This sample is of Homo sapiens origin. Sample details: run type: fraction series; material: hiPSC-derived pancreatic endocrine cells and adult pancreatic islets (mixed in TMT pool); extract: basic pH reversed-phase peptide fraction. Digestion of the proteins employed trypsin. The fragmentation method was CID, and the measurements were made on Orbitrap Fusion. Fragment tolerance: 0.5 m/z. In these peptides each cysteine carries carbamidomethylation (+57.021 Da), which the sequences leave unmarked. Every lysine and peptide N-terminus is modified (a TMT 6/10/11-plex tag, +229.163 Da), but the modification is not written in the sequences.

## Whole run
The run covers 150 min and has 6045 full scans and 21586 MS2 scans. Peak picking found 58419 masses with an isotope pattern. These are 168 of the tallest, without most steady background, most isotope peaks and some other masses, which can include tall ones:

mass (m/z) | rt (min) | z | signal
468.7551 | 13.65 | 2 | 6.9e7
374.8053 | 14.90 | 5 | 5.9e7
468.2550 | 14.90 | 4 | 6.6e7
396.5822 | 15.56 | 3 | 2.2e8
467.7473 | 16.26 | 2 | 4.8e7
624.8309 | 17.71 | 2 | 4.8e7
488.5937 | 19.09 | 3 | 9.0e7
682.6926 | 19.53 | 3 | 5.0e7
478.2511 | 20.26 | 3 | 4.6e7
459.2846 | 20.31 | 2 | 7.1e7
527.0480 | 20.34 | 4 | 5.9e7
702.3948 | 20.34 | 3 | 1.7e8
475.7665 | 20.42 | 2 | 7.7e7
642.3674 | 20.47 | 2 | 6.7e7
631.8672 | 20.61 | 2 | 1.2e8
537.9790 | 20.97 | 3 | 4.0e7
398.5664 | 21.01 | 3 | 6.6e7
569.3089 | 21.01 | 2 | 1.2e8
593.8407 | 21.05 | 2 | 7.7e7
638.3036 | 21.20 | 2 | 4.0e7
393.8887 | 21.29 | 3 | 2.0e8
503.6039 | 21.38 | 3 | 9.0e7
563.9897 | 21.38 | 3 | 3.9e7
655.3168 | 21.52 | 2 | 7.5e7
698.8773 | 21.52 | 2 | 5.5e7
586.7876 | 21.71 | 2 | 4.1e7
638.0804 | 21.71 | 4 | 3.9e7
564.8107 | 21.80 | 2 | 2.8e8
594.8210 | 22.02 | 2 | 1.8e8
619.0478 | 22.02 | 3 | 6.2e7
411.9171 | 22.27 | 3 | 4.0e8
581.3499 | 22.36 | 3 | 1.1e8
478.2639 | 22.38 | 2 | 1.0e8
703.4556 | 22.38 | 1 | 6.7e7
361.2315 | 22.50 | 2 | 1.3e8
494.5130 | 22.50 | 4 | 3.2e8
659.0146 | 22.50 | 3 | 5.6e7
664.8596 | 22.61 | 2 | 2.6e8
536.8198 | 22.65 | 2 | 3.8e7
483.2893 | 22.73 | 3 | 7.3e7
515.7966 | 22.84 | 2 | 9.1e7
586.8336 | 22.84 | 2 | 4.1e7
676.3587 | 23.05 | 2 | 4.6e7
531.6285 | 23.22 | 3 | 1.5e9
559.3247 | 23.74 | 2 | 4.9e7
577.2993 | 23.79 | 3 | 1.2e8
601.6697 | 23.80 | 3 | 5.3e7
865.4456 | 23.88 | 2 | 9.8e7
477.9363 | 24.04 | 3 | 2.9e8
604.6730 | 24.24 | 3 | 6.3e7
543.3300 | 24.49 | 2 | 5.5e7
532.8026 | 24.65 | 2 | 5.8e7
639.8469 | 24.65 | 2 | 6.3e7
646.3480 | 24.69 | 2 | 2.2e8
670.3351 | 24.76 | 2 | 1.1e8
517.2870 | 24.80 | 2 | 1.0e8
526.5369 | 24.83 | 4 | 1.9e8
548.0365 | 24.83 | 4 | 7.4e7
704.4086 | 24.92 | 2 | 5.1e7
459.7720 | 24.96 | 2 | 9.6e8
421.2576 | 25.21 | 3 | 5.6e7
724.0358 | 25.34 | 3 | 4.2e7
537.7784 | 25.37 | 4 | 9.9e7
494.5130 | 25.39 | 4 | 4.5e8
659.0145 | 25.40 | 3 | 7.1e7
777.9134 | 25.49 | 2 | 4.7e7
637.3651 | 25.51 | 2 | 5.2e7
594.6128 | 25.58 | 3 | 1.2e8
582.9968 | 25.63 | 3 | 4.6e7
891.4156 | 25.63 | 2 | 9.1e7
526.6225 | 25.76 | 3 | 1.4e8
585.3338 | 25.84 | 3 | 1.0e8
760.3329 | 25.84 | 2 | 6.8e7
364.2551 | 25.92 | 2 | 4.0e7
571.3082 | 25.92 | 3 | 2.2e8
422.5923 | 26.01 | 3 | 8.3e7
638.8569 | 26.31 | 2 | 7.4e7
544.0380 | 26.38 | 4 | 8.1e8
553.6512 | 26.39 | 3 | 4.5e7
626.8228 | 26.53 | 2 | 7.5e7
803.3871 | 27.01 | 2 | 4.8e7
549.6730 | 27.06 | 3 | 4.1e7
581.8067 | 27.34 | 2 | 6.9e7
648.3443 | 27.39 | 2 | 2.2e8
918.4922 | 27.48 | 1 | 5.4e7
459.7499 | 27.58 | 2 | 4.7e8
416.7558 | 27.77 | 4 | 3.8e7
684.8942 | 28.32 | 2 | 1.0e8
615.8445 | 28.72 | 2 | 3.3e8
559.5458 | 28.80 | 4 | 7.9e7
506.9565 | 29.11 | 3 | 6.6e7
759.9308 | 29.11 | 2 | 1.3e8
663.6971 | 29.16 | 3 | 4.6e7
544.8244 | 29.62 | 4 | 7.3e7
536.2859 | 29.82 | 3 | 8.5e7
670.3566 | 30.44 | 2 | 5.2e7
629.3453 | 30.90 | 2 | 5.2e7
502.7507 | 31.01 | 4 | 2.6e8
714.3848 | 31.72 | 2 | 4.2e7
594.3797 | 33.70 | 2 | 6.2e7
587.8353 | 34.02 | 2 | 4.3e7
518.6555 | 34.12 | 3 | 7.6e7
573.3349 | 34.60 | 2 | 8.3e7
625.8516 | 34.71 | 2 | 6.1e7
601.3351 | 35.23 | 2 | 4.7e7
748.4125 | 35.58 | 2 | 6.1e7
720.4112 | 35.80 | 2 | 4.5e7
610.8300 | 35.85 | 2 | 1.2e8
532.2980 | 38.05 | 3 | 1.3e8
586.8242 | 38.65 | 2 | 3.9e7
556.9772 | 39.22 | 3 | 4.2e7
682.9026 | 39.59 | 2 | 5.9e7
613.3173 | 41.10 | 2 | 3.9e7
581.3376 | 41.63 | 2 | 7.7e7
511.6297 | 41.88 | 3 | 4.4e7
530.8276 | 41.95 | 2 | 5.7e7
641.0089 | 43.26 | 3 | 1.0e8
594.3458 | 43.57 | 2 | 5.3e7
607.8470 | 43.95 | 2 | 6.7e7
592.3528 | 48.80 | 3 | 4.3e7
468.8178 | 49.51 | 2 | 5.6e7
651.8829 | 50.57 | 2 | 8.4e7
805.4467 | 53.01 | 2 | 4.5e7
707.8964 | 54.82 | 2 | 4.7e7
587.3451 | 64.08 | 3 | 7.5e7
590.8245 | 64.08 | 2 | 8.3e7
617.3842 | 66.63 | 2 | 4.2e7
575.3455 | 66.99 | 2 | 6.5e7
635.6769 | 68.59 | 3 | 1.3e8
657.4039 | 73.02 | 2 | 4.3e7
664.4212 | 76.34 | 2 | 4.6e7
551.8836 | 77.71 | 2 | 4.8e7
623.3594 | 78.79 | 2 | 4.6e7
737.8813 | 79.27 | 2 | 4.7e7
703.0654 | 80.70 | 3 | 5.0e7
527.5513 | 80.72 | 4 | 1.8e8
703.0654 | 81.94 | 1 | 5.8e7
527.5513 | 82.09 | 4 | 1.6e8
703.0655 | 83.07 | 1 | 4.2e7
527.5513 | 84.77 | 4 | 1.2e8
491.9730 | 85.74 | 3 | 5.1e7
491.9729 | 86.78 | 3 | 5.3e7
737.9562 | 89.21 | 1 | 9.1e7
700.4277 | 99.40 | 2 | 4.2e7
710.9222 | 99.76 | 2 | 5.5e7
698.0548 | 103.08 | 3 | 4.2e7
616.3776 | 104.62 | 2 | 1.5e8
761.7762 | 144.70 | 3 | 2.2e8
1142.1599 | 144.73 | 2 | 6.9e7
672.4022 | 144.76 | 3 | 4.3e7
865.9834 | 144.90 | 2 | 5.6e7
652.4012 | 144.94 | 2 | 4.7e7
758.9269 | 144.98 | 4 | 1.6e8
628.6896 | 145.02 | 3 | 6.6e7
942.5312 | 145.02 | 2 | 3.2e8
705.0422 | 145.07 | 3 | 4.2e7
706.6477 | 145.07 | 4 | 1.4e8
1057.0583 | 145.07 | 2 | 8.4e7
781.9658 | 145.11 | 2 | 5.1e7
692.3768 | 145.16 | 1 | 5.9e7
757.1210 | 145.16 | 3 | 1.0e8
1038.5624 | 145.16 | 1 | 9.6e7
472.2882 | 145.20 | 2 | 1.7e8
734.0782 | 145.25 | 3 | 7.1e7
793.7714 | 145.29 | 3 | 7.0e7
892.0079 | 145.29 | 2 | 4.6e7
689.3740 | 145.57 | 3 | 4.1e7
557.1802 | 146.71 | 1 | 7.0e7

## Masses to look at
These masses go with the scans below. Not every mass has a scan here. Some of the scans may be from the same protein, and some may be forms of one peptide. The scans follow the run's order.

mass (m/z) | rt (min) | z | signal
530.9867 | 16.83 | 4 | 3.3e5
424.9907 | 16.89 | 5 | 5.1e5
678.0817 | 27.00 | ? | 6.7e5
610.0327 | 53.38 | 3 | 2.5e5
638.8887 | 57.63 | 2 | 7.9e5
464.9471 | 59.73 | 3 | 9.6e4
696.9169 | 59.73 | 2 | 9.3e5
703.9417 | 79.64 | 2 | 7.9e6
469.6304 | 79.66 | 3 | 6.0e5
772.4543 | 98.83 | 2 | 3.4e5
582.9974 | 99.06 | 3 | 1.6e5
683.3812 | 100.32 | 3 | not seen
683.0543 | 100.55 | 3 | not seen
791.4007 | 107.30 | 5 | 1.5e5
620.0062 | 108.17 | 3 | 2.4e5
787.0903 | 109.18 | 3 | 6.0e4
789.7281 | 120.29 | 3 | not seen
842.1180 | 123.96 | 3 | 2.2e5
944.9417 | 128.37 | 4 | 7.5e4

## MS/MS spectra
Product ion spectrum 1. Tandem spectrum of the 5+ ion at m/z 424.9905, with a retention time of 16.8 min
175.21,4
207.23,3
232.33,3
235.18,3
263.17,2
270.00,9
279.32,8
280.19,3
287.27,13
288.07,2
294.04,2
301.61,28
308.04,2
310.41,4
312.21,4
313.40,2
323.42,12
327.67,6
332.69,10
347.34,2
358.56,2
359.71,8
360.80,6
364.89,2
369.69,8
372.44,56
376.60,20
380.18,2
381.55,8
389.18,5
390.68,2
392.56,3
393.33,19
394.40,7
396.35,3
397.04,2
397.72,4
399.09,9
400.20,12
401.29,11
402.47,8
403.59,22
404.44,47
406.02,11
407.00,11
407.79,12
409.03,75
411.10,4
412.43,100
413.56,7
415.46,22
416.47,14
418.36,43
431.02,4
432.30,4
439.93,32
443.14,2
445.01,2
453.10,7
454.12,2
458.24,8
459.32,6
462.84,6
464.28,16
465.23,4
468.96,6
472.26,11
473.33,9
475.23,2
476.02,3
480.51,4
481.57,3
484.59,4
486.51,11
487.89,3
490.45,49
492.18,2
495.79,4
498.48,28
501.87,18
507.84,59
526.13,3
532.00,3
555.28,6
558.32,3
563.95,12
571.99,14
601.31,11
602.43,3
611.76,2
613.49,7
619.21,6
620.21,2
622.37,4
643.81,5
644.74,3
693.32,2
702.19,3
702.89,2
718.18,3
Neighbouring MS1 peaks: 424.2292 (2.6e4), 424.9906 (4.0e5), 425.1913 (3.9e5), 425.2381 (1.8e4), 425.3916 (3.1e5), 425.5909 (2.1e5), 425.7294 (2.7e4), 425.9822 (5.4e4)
Ions assigned:
  175.21 y1 +R
  312.21 y2 +H
  472.26 y3 +C
  619.21 y4 +M(+15.99)
  439.93 y6++ +CV
  490.45 y7++ +T
  563.95 y8++ +F
  507.84 y11+++ +PHC
  464.28 b2 +AY
  601.31 b3 +H
  418.36 b5++ +PH
  498.48 b6++ +C
  571.99 b7++ +F
  415.46 b8+++ +T
  465.23 b2 isotope
  602.43 b3 isotope
  620.21 y4 isotope
Call: AYHPHCFTCVM(+15.99)CHR 99%

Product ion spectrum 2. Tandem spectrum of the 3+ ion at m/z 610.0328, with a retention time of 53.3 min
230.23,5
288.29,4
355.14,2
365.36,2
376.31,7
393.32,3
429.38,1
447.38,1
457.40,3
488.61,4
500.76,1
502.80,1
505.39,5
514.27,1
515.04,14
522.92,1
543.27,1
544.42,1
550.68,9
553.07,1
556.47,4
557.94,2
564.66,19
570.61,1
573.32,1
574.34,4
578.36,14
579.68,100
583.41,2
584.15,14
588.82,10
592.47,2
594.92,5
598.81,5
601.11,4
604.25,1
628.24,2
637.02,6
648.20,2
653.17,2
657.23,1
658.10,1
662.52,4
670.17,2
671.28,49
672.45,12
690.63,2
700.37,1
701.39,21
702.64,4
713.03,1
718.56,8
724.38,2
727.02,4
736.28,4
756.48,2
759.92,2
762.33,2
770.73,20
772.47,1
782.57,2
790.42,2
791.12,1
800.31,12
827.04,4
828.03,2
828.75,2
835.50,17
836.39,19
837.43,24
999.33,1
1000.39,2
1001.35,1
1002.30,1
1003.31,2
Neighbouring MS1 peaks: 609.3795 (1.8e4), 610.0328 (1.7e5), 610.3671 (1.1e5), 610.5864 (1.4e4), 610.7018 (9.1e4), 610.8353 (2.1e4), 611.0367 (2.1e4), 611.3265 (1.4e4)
Ions assigned:
  376.31 y1 +K
  505.39 y2 +E
  701.39 y4 +PV
  800.31 y5 +V
  579.68 y6++ +K
  637.02 y7++ +N(+0.98)
  393.32 b1 +Y
  556.47 b2 +Y
  671.28 b3 +N(+0.98)
  515.04 b4++ +K
  564.66 b5++ +V
  662.52 b7++ +PV
  727.02 b8++ +E
  672.45 b3 isotope
Call: YYN(+0.98)KVPVEK 99%

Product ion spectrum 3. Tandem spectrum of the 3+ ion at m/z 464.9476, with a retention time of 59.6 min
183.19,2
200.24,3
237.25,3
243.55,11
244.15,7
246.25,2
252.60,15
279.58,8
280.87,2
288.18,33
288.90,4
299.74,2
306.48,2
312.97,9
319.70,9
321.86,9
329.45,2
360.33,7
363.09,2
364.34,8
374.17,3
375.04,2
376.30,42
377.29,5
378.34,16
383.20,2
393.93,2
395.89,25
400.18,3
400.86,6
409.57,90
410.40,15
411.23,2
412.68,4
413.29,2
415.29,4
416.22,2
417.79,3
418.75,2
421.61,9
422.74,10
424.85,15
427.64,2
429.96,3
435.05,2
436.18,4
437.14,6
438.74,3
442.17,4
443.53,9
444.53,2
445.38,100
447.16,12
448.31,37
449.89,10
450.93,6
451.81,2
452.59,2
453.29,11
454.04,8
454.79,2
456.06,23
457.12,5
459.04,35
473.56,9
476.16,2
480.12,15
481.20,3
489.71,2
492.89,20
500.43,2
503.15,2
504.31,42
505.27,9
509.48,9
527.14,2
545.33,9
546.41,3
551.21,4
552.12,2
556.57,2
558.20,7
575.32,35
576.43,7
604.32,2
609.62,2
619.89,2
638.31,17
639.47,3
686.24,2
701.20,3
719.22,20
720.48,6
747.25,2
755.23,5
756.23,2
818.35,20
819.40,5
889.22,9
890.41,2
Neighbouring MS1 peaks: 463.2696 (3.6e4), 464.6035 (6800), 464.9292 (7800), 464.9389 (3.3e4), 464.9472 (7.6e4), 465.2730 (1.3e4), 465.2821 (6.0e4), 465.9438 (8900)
Ions assigned:
  376.30 y1 +K
  504.31 y2 +Q
  252.60 y2++
  575.32 y3 +A
  288.18 y3++
  476.16 b2 +VF
  604.32 b3 +Q
  719.22 b4 +D
  818.35 b5 +V
  409.57 b5++
  445.38 b6++ +A
  509.48 b7++ +Q
  448.31 a2
  377.29 y1 isotope
  505.27 y2 isotope
  819.40 b5 isotope
Call: VFQDVAQK 99%

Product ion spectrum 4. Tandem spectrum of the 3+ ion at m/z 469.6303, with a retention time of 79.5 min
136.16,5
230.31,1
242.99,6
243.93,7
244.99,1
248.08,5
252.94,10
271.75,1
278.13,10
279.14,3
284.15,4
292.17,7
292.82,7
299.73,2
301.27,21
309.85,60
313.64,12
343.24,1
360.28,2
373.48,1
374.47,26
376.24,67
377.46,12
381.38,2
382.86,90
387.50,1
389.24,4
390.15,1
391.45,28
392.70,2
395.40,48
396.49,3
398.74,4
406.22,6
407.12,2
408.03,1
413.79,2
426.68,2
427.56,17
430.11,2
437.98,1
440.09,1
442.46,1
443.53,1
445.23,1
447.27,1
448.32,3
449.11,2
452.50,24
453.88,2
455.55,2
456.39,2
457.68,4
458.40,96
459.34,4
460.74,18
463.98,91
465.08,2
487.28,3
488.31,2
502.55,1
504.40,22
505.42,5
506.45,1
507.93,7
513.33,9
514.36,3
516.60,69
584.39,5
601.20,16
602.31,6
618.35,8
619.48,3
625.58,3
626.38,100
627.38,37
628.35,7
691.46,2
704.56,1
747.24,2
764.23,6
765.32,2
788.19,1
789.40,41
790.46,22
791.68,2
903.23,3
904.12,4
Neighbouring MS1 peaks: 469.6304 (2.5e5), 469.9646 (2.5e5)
Ions assigned:
  376.24 y1 +K
  504.40 y2 +Q
  252.94 y2++
  618.35 y3 +N
  309.85 y3++
  391.45 y4++ +Y
  513.33 b3 +LIG
  626.38 b4 +L
  313.64 b4++
  789.40 b5 +Y
  395.40 b5++
  452.50 b6++ +N
  516.60 b7++ +Q
  487.28 y2-NH3
  463.98 precursor-H2O+++
  136.16 imm. Y
  505.42 y2 isotope
  514.36 b3 isotope
  619.48 y3 isotope
  627.38 b4 isotope
  790.46 b5 isotope
Call: LIGLYNQK 99%

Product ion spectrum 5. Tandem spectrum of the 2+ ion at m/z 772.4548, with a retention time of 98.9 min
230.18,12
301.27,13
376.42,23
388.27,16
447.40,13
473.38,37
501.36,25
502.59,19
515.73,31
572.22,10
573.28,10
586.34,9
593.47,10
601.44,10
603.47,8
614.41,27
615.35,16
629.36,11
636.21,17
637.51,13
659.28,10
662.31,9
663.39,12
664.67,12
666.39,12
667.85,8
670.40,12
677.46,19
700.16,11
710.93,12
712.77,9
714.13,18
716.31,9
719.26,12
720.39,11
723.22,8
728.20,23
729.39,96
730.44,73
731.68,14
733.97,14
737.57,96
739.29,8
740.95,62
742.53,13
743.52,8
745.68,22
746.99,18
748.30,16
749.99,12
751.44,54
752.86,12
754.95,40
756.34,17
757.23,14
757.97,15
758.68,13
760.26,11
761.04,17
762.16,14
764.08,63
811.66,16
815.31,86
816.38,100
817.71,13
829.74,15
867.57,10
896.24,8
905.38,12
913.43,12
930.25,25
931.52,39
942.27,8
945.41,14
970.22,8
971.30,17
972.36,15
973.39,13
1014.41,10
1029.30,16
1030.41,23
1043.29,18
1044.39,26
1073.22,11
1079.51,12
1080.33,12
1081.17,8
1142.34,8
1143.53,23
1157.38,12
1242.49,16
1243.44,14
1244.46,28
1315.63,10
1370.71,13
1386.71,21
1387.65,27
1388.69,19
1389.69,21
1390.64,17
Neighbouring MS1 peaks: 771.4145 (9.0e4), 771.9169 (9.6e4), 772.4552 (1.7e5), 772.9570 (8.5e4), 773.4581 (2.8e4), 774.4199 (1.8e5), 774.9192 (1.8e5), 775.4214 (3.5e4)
Ions assigned:
  728.20 y6
  815.31 y7 +S
  301.27 b1 +A
  388.27 b2 +S
  501.36 b3 +L
  729.39 b5 +LD
  816.38 b6 +S
  1142.34 b9 +NVL
  473.38 a3
  586.34 a4
  614.41 y5 or b4
  913.43 b7-NH3 or y8-NH3
  930.25 y8 or b7
Call: ASLLDSNVLVQR 99%

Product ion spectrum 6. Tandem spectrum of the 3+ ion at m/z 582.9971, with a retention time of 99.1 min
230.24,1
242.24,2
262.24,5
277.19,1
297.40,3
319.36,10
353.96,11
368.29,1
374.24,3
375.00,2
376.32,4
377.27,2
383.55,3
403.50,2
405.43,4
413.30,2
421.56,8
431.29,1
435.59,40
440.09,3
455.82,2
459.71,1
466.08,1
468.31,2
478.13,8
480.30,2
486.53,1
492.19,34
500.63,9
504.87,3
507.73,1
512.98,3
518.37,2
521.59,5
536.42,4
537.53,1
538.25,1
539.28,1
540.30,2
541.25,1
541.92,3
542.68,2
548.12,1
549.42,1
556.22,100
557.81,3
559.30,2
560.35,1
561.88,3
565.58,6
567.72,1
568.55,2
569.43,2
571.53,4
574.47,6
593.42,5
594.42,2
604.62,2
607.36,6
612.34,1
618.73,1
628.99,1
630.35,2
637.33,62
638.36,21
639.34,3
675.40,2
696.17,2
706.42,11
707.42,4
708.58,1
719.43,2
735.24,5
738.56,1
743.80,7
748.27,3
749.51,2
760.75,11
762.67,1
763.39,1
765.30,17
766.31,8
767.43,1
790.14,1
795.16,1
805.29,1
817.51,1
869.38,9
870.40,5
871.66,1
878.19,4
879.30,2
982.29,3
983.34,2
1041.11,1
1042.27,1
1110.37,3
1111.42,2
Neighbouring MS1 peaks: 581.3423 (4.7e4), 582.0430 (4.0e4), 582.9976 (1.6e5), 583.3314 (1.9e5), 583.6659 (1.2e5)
Ions assigned:
  262.24 y2 +SR
  637.33 y5 +PYD
  319.36 y5++
  765.30 y6 +Q
  593.42 b3 +HIL
  706.42 b4 +L
  353.96 b4++
  869.38 b5 +Y
  435.59 b5++
  492.19 b6++ +L
  556.22 b7++ +Q
  594.42 b3 isotope
  638.36 y5 isotope
  707.42 b4 isotope
  766.31 y6 isotope
  870.40 b5 isotope
Call: HILLYLQPYDSR 99%

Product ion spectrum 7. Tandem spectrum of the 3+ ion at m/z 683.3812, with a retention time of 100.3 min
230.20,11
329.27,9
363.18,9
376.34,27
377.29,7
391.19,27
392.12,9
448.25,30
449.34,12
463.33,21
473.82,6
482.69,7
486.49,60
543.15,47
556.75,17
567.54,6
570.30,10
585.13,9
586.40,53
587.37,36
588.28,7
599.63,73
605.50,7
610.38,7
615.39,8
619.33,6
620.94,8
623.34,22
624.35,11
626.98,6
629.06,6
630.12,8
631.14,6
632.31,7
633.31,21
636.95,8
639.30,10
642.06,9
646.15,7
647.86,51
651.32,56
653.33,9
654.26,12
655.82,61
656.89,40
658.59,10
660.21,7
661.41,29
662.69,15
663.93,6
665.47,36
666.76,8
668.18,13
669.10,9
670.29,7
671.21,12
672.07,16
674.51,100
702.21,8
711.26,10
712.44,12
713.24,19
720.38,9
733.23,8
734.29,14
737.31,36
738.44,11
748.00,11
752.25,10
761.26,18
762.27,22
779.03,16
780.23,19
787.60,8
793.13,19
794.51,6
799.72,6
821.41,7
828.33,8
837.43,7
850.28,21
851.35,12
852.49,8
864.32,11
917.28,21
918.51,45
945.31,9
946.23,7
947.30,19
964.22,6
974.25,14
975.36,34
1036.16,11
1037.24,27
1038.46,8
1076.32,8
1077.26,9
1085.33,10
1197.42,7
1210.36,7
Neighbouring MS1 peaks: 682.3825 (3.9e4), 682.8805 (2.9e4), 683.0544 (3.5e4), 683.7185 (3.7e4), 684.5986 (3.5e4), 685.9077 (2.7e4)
Ions assigned:
  376.34 y1 +K
  463.33 y2 +S
  623.34 y3 +C
  482.69 y6++ +IIN(+0.98)
  661.41 y9++ +EDI
  486.49 b6++
  543.15 b7++ +I
  599.63 b8++ +I
  655.82 b9++ +I
  720.38 y4-H2O
  473.82 y6-H2O++
  377.29 y1 isotope
  624.35 y3 isotope
Call: RIMPEDIIIN(+0.98)CSK 85%; alternatively other 15%

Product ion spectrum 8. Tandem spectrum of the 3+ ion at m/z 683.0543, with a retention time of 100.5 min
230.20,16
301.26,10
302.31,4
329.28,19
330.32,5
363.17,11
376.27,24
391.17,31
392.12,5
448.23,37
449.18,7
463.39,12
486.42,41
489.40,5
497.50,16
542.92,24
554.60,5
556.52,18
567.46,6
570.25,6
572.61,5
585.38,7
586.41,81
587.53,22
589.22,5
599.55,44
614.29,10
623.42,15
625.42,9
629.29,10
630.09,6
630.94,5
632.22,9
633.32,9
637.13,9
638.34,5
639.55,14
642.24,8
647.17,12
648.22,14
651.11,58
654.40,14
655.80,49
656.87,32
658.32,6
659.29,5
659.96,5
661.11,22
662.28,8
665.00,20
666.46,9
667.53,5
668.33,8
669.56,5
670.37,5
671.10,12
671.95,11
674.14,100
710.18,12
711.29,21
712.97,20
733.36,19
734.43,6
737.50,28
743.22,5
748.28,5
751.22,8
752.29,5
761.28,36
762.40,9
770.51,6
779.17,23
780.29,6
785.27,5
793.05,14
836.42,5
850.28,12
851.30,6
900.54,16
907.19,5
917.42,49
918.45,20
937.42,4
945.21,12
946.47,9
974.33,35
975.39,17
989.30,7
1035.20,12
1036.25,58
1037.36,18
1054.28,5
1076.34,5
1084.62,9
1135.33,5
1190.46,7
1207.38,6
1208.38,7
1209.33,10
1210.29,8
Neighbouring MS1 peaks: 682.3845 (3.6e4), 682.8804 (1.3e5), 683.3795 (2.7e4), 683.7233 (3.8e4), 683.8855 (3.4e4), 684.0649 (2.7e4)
Relative to scan 7, this peptide measures about 0.98 Da lighter. Shared peaks include scan 7's b6++, b7++, b8++, b9++, y1, y2, y3 and y9++.
Ions assigned:
  376.27 y1 +K
  463.39 y2 +S
  623.42 y3 +C
  737.50 y4 +N
  850.28 y5 +I
  661.11 y9++
  486.42 b6++
  1084.62 b7 +I
  542.92 b7++
  599.55 b8++ +I
  655.80 b9++ +I
  712.97 b10++ +N
  793.05 b11++ +C
  836.42 b12++ +S
  851.30 y5 isotope
Call: RIMPEDIIINCSK 99%

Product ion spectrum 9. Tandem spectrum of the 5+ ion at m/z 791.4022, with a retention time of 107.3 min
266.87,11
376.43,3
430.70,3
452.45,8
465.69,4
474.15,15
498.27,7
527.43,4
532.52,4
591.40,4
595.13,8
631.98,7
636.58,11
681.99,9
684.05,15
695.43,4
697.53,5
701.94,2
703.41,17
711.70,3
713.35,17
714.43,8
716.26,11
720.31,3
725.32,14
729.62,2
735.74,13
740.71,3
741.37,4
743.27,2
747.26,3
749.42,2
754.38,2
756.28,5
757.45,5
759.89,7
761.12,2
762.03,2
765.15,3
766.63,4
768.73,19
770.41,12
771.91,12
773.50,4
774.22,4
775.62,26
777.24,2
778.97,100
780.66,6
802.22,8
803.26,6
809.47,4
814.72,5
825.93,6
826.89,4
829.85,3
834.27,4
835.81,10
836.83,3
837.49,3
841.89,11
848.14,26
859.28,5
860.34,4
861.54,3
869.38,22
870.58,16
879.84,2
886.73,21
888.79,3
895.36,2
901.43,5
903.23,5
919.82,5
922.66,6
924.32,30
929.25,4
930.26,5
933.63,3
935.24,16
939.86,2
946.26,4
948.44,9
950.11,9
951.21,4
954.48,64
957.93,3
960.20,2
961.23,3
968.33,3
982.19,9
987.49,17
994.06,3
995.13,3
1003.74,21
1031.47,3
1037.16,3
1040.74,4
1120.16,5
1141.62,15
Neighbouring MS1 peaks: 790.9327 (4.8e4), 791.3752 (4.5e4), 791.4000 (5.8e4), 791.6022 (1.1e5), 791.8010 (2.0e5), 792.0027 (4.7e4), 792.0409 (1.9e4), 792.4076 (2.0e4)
Ions assigned:
  532.52 y2 +KR
  266.87 y2++
  924.32 y14++
  802.22 y17+++ +TVK
  848.14 y18+++ +H
  935.24 y20+++ +FD
  954.48 y21+++ +G
  987.49 y22+++ +V
  591.40 b3 +M(+15.99)VD
  720.31 b4 +E
  834.27 b5 +N
  775.62 b11++
  835.81 b18+++
  735.74 y15+++ or b15+++
  768.73 y16+++ or b16+++
Call: M(+15.99)VDENCVGFDHTVKPVSDMELETPTDKR 95%

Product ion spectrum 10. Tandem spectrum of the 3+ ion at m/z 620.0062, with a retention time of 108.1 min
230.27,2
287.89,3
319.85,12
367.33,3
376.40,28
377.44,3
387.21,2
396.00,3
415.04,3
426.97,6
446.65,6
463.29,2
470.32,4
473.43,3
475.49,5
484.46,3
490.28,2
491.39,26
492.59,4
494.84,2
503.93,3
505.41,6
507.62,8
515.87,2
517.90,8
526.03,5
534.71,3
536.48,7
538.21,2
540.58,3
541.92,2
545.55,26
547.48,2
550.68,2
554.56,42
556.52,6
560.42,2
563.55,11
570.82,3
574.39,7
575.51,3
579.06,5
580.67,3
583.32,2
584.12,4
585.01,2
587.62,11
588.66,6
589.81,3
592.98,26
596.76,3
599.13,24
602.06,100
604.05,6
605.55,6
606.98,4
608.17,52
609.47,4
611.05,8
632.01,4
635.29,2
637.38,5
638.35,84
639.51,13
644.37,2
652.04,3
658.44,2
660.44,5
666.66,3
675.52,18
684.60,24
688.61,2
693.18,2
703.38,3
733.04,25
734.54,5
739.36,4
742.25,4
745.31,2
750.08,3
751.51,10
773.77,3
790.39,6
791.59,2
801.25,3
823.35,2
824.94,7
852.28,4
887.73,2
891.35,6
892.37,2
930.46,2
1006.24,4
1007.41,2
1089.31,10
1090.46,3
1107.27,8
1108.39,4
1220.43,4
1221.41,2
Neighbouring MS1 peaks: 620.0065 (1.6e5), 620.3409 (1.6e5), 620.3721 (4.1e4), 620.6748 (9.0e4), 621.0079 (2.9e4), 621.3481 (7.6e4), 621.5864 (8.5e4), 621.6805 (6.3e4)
Ions assigned:
  376.40 y1 +K
  491.39 y2 +D
  638.35 y3 +M(+15.99)
  319.85 y3++
  751.51 y4 +I
  484.46 y6++ +N(+0.98)T
  563.55 y8++ +GT
  554.56 b8++
  684.60 b10++ +IM(+15.99)
  545.55 b8-H2O++
  602.06 b9-H2O++
  675.52 b10-H2O++
  733.04 b11-H2O++
  611.05 b9++ or y9-H2O++
  377.44 y1 isotope
  639.51 y3 isotope
Call: YNILGTN(+0.98)TIM(+15.99)DK 95%

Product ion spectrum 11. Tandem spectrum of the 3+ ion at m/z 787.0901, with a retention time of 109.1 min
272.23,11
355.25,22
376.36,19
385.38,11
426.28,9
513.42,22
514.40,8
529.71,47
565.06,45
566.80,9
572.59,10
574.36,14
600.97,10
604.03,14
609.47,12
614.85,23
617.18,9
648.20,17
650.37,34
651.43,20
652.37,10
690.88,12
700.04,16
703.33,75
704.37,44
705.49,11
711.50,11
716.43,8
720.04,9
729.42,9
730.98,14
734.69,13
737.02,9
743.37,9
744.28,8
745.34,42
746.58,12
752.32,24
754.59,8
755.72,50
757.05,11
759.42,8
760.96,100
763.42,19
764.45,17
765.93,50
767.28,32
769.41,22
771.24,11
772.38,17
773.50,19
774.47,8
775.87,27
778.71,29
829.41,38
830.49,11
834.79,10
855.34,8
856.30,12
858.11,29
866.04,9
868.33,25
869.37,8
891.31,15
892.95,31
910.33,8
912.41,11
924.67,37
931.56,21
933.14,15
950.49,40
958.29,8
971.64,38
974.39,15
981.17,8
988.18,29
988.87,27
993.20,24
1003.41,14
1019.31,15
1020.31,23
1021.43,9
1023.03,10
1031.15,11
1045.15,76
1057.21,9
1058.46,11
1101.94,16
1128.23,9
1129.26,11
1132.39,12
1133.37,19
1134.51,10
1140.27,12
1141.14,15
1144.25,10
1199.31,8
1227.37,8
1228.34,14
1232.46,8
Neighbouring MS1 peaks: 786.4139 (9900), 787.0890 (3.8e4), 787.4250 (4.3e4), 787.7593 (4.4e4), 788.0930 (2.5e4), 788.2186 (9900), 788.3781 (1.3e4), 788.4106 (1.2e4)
Ions assigned:
  272.23 y2 +PR
  385.38 y3 +L
  513.42 y4 +Q
  650.37 y5 +H
  763.42 y6 +L
  566.80 y9++ +LQQ
  716.43 y12++ +EAV
  829.41 y14++ +PQ
  574.36 b4
  703.33 b5 +E
  565.06 b9++
  1227.37 b10 +V
  855.34 b14++
  988.18 b16++ +HQ
  745.34 y6-H2O
  910.33 b7-H2O
  514.40 y4 isotope
  704.37 b5 isotope
Call: ESGAEPQEAVLQQLHQLPR 99%

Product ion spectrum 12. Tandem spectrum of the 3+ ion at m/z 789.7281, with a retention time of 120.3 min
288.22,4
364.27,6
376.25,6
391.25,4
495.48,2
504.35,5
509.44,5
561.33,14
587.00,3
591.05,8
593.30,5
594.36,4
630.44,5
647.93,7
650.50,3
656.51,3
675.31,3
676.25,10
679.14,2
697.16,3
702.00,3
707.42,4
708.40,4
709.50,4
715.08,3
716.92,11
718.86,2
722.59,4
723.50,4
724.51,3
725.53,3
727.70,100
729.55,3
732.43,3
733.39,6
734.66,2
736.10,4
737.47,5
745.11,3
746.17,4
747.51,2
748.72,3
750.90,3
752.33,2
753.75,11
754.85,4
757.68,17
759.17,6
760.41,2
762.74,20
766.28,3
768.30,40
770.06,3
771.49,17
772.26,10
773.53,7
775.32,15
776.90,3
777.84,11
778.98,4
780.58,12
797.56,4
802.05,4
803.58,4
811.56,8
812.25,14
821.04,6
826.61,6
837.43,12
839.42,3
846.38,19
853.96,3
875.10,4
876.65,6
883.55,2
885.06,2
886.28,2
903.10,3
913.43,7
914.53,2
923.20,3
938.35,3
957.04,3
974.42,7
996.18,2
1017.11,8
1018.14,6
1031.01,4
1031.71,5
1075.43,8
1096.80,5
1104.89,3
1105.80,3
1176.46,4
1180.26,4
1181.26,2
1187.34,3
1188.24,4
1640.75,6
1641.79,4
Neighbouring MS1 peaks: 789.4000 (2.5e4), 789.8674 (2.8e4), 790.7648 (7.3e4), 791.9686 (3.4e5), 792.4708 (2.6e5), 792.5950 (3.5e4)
Ions assigned:
  288.22 y2 +LR
  630.44 y5 +QTI
  913.43 y8 +SVP
  676.25 y11++ +YNC
  757.68 y12++ +Y
  593.30 b3 +SYI
  591.05 b8++
  727.70 b10++ +NC
  771.49 b11++ +S
  1640.75 b12 +V
  762.74 b11-H2O++ or b11-NH3++
  812.25 b12-H2O++ or b12-NH3++
  914.53 y8 isotope
  1641.79 b12 isotope
Call: SYIGM(+15.99)GYYNCSVPQTILR 99%

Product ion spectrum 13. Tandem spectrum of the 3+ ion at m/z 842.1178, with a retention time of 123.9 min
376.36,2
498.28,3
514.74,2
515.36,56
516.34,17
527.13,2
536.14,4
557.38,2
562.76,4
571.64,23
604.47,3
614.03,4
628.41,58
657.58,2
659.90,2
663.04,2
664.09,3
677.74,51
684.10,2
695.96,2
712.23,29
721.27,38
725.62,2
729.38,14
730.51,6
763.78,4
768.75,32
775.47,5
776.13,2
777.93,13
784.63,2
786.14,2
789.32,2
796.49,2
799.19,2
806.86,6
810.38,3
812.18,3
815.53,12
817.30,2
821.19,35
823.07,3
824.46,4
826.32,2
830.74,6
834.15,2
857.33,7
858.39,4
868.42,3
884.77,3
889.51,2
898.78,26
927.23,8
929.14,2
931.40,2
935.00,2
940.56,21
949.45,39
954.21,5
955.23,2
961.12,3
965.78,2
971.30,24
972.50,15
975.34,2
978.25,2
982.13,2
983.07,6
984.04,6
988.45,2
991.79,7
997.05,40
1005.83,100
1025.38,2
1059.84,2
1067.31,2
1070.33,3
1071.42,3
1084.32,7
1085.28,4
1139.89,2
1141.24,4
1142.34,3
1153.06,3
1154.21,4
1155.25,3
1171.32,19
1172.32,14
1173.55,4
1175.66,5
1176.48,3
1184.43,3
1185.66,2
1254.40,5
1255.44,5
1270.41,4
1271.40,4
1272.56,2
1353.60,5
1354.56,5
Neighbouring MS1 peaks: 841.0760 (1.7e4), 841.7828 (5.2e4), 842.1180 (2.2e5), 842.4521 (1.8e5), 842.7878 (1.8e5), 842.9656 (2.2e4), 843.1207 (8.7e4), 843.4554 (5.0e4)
Ions assigned:
  515.36 y4
  628.41 y5 +I
  729.38 y6 +T
  857.33 y7 +Q
  971.30 y8 +N
  1084.32 y9 +I
  1171.32 y10 +S
  988.45 y18++
  571.64 b8++
  1353.60 b10 +LV
  677.74 b10++
  721.27 b11++ +S
  898.78 b14++ +INQ
  949.45 b15++ +T
  1005.83 b16++ +I
  1175.66 b19++ +PNE
  516.34 y4 isotope
  730.51 y6 isotope
  858.39 y7 isotope
  972.50 y8 isotope
  1085.28 y9 isotope
  1172.32 y10 isotope
  1354.56 b10 isotope
Call: RYAEFSSALVSINQTIPNER 99%

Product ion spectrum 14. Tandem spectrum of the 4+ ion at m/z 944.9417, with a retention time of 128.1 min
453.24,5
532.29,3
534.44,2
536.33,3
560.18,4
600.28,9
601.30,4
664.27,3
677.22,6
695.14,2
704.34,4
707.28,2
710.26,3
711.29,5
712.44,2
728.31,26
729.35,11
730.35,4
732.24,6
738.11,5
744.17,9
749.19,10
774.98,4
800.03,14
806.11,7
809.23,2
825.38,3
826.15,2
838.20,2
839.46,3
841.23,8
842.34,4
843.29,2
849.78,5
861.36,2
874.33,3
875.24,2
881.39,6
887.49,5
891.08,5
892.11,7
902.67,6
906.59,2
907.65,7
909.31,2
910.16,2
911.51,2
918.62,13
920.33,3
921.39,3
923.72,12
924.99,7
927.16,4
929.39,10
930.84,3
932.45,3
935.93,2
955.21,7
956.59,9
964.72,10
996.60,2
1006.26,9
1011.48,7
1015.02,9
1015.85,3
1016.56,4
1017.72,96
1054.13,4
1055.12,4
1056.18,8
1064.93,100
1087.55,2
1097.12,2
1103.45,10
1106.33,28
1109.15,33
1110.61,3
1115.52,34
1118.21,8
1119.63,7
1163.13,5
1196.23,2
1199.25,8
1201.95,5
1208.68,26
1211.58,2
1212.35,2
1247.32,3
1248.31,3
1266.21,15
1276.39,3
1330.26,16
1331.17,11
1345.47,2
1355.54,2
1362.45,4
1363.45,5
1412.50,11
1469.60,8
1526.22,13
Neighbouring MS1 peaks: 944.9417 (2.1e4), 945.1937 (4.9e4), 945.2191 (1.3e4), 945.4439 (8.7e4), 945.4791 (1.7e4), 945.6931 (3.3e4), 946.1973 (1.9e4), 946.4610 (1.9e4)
Ions assigned:
  453.24 y3 +YDR
  600.28 y4 +M(+15.99)
  728.31 y5 +Q
  841.23 y6 +I
  1362.45 y10
  918.62 y20+++
  861.36 b5
  749.19 b8++ +YDK
  964.72 b12++
  1015.02 b13++ +T
  1064.93 b14++ +V
  1115.52 b15++ +T
  1330.26 b18++ +WDE
  710.26 y5-H2O
  1106.33 b15-H2O++
  1199.25 b16-H2O++
  601.30 y4 isotope
  729.35 y5 isotope
  842.34 y6 isotope
Call: QQFVEYDKNSDDTVTWDEYNIQM(+15.99)YDR 99%

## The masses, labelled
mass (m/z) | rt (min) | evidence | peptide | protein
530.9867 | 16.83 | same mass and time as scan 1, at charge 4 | AYHPHCFTCVM(+15.99)CHR | LPP
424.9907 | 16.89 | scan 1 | AYHPHCFTCVM(+15.99)CHR | LPP
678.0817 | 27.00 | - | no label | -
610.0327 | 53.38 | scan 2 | YYN(+0.98)KVPVEK | TOP1
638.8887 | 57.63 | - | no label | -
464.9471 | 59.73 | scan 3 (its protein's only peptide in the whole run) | VFQDVAQK | AGAP1 (or a close relative) (rests on one peptide)
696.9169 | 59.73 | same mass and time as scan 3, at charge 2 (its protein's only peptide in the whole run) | VFQDVAQK | AGAP1 (or a close relative) (rests on one peptide)
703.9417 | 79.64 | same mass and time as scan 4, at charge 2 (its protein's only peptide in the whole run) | LIGLYNQK | VAT1L (rests on one peptide)
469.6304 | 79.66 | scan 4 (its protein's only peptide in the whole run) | LIGLYNQK | VAT1L (rests on one peptide)
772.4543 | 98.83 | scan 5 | ASLLDSNVLVQR | DOP1B
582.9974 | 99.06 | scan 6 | HILLYLQPYDSR | DOP1B
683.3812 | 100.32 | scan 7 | RIMPEDIIIN(+0.98)CSK | TOP1
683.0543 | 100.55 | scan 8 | RIMPEDIIINCSK | TOP1
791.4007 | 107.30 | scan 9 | M(+15.99)VDENCVGFDHTVKPVSDMELETPTDKR | CAD
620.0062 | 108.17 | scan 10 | YNILGTN(+0.98)TIM(+15.99)DK | HNRNPU
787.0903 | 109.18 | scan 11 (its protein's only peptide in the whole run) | ESGAEPQEAVLQQLHQLPR | LRRC45 (rests on one peptide)
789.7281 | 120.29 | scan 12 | SYIGM(+15.99)GYYNCSVPQTILR | GLDC
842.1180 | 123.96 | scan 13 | RYAEFSSALVSINQTIPNER | VPS52
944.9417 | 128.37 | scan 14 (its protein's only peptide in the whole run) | QQFVEYDKNSDDTVTWDEYNIQM(+15.99)YDR | RCN2 (rests on one peptide)

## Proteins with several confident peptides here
- Scans 2, 7 and 8: 2 peptides of DNA topoisomerase 1 (TOP1, P11387). These scans cover residues 376-388 and 537-545 of its 765 residues.
- Scans 5 and 6: 2 peptides of Protein DOP1B (DOP1B, Q9Y3R5). These scans cover residues 233-244 and 1227-1238 of its 2298 residues.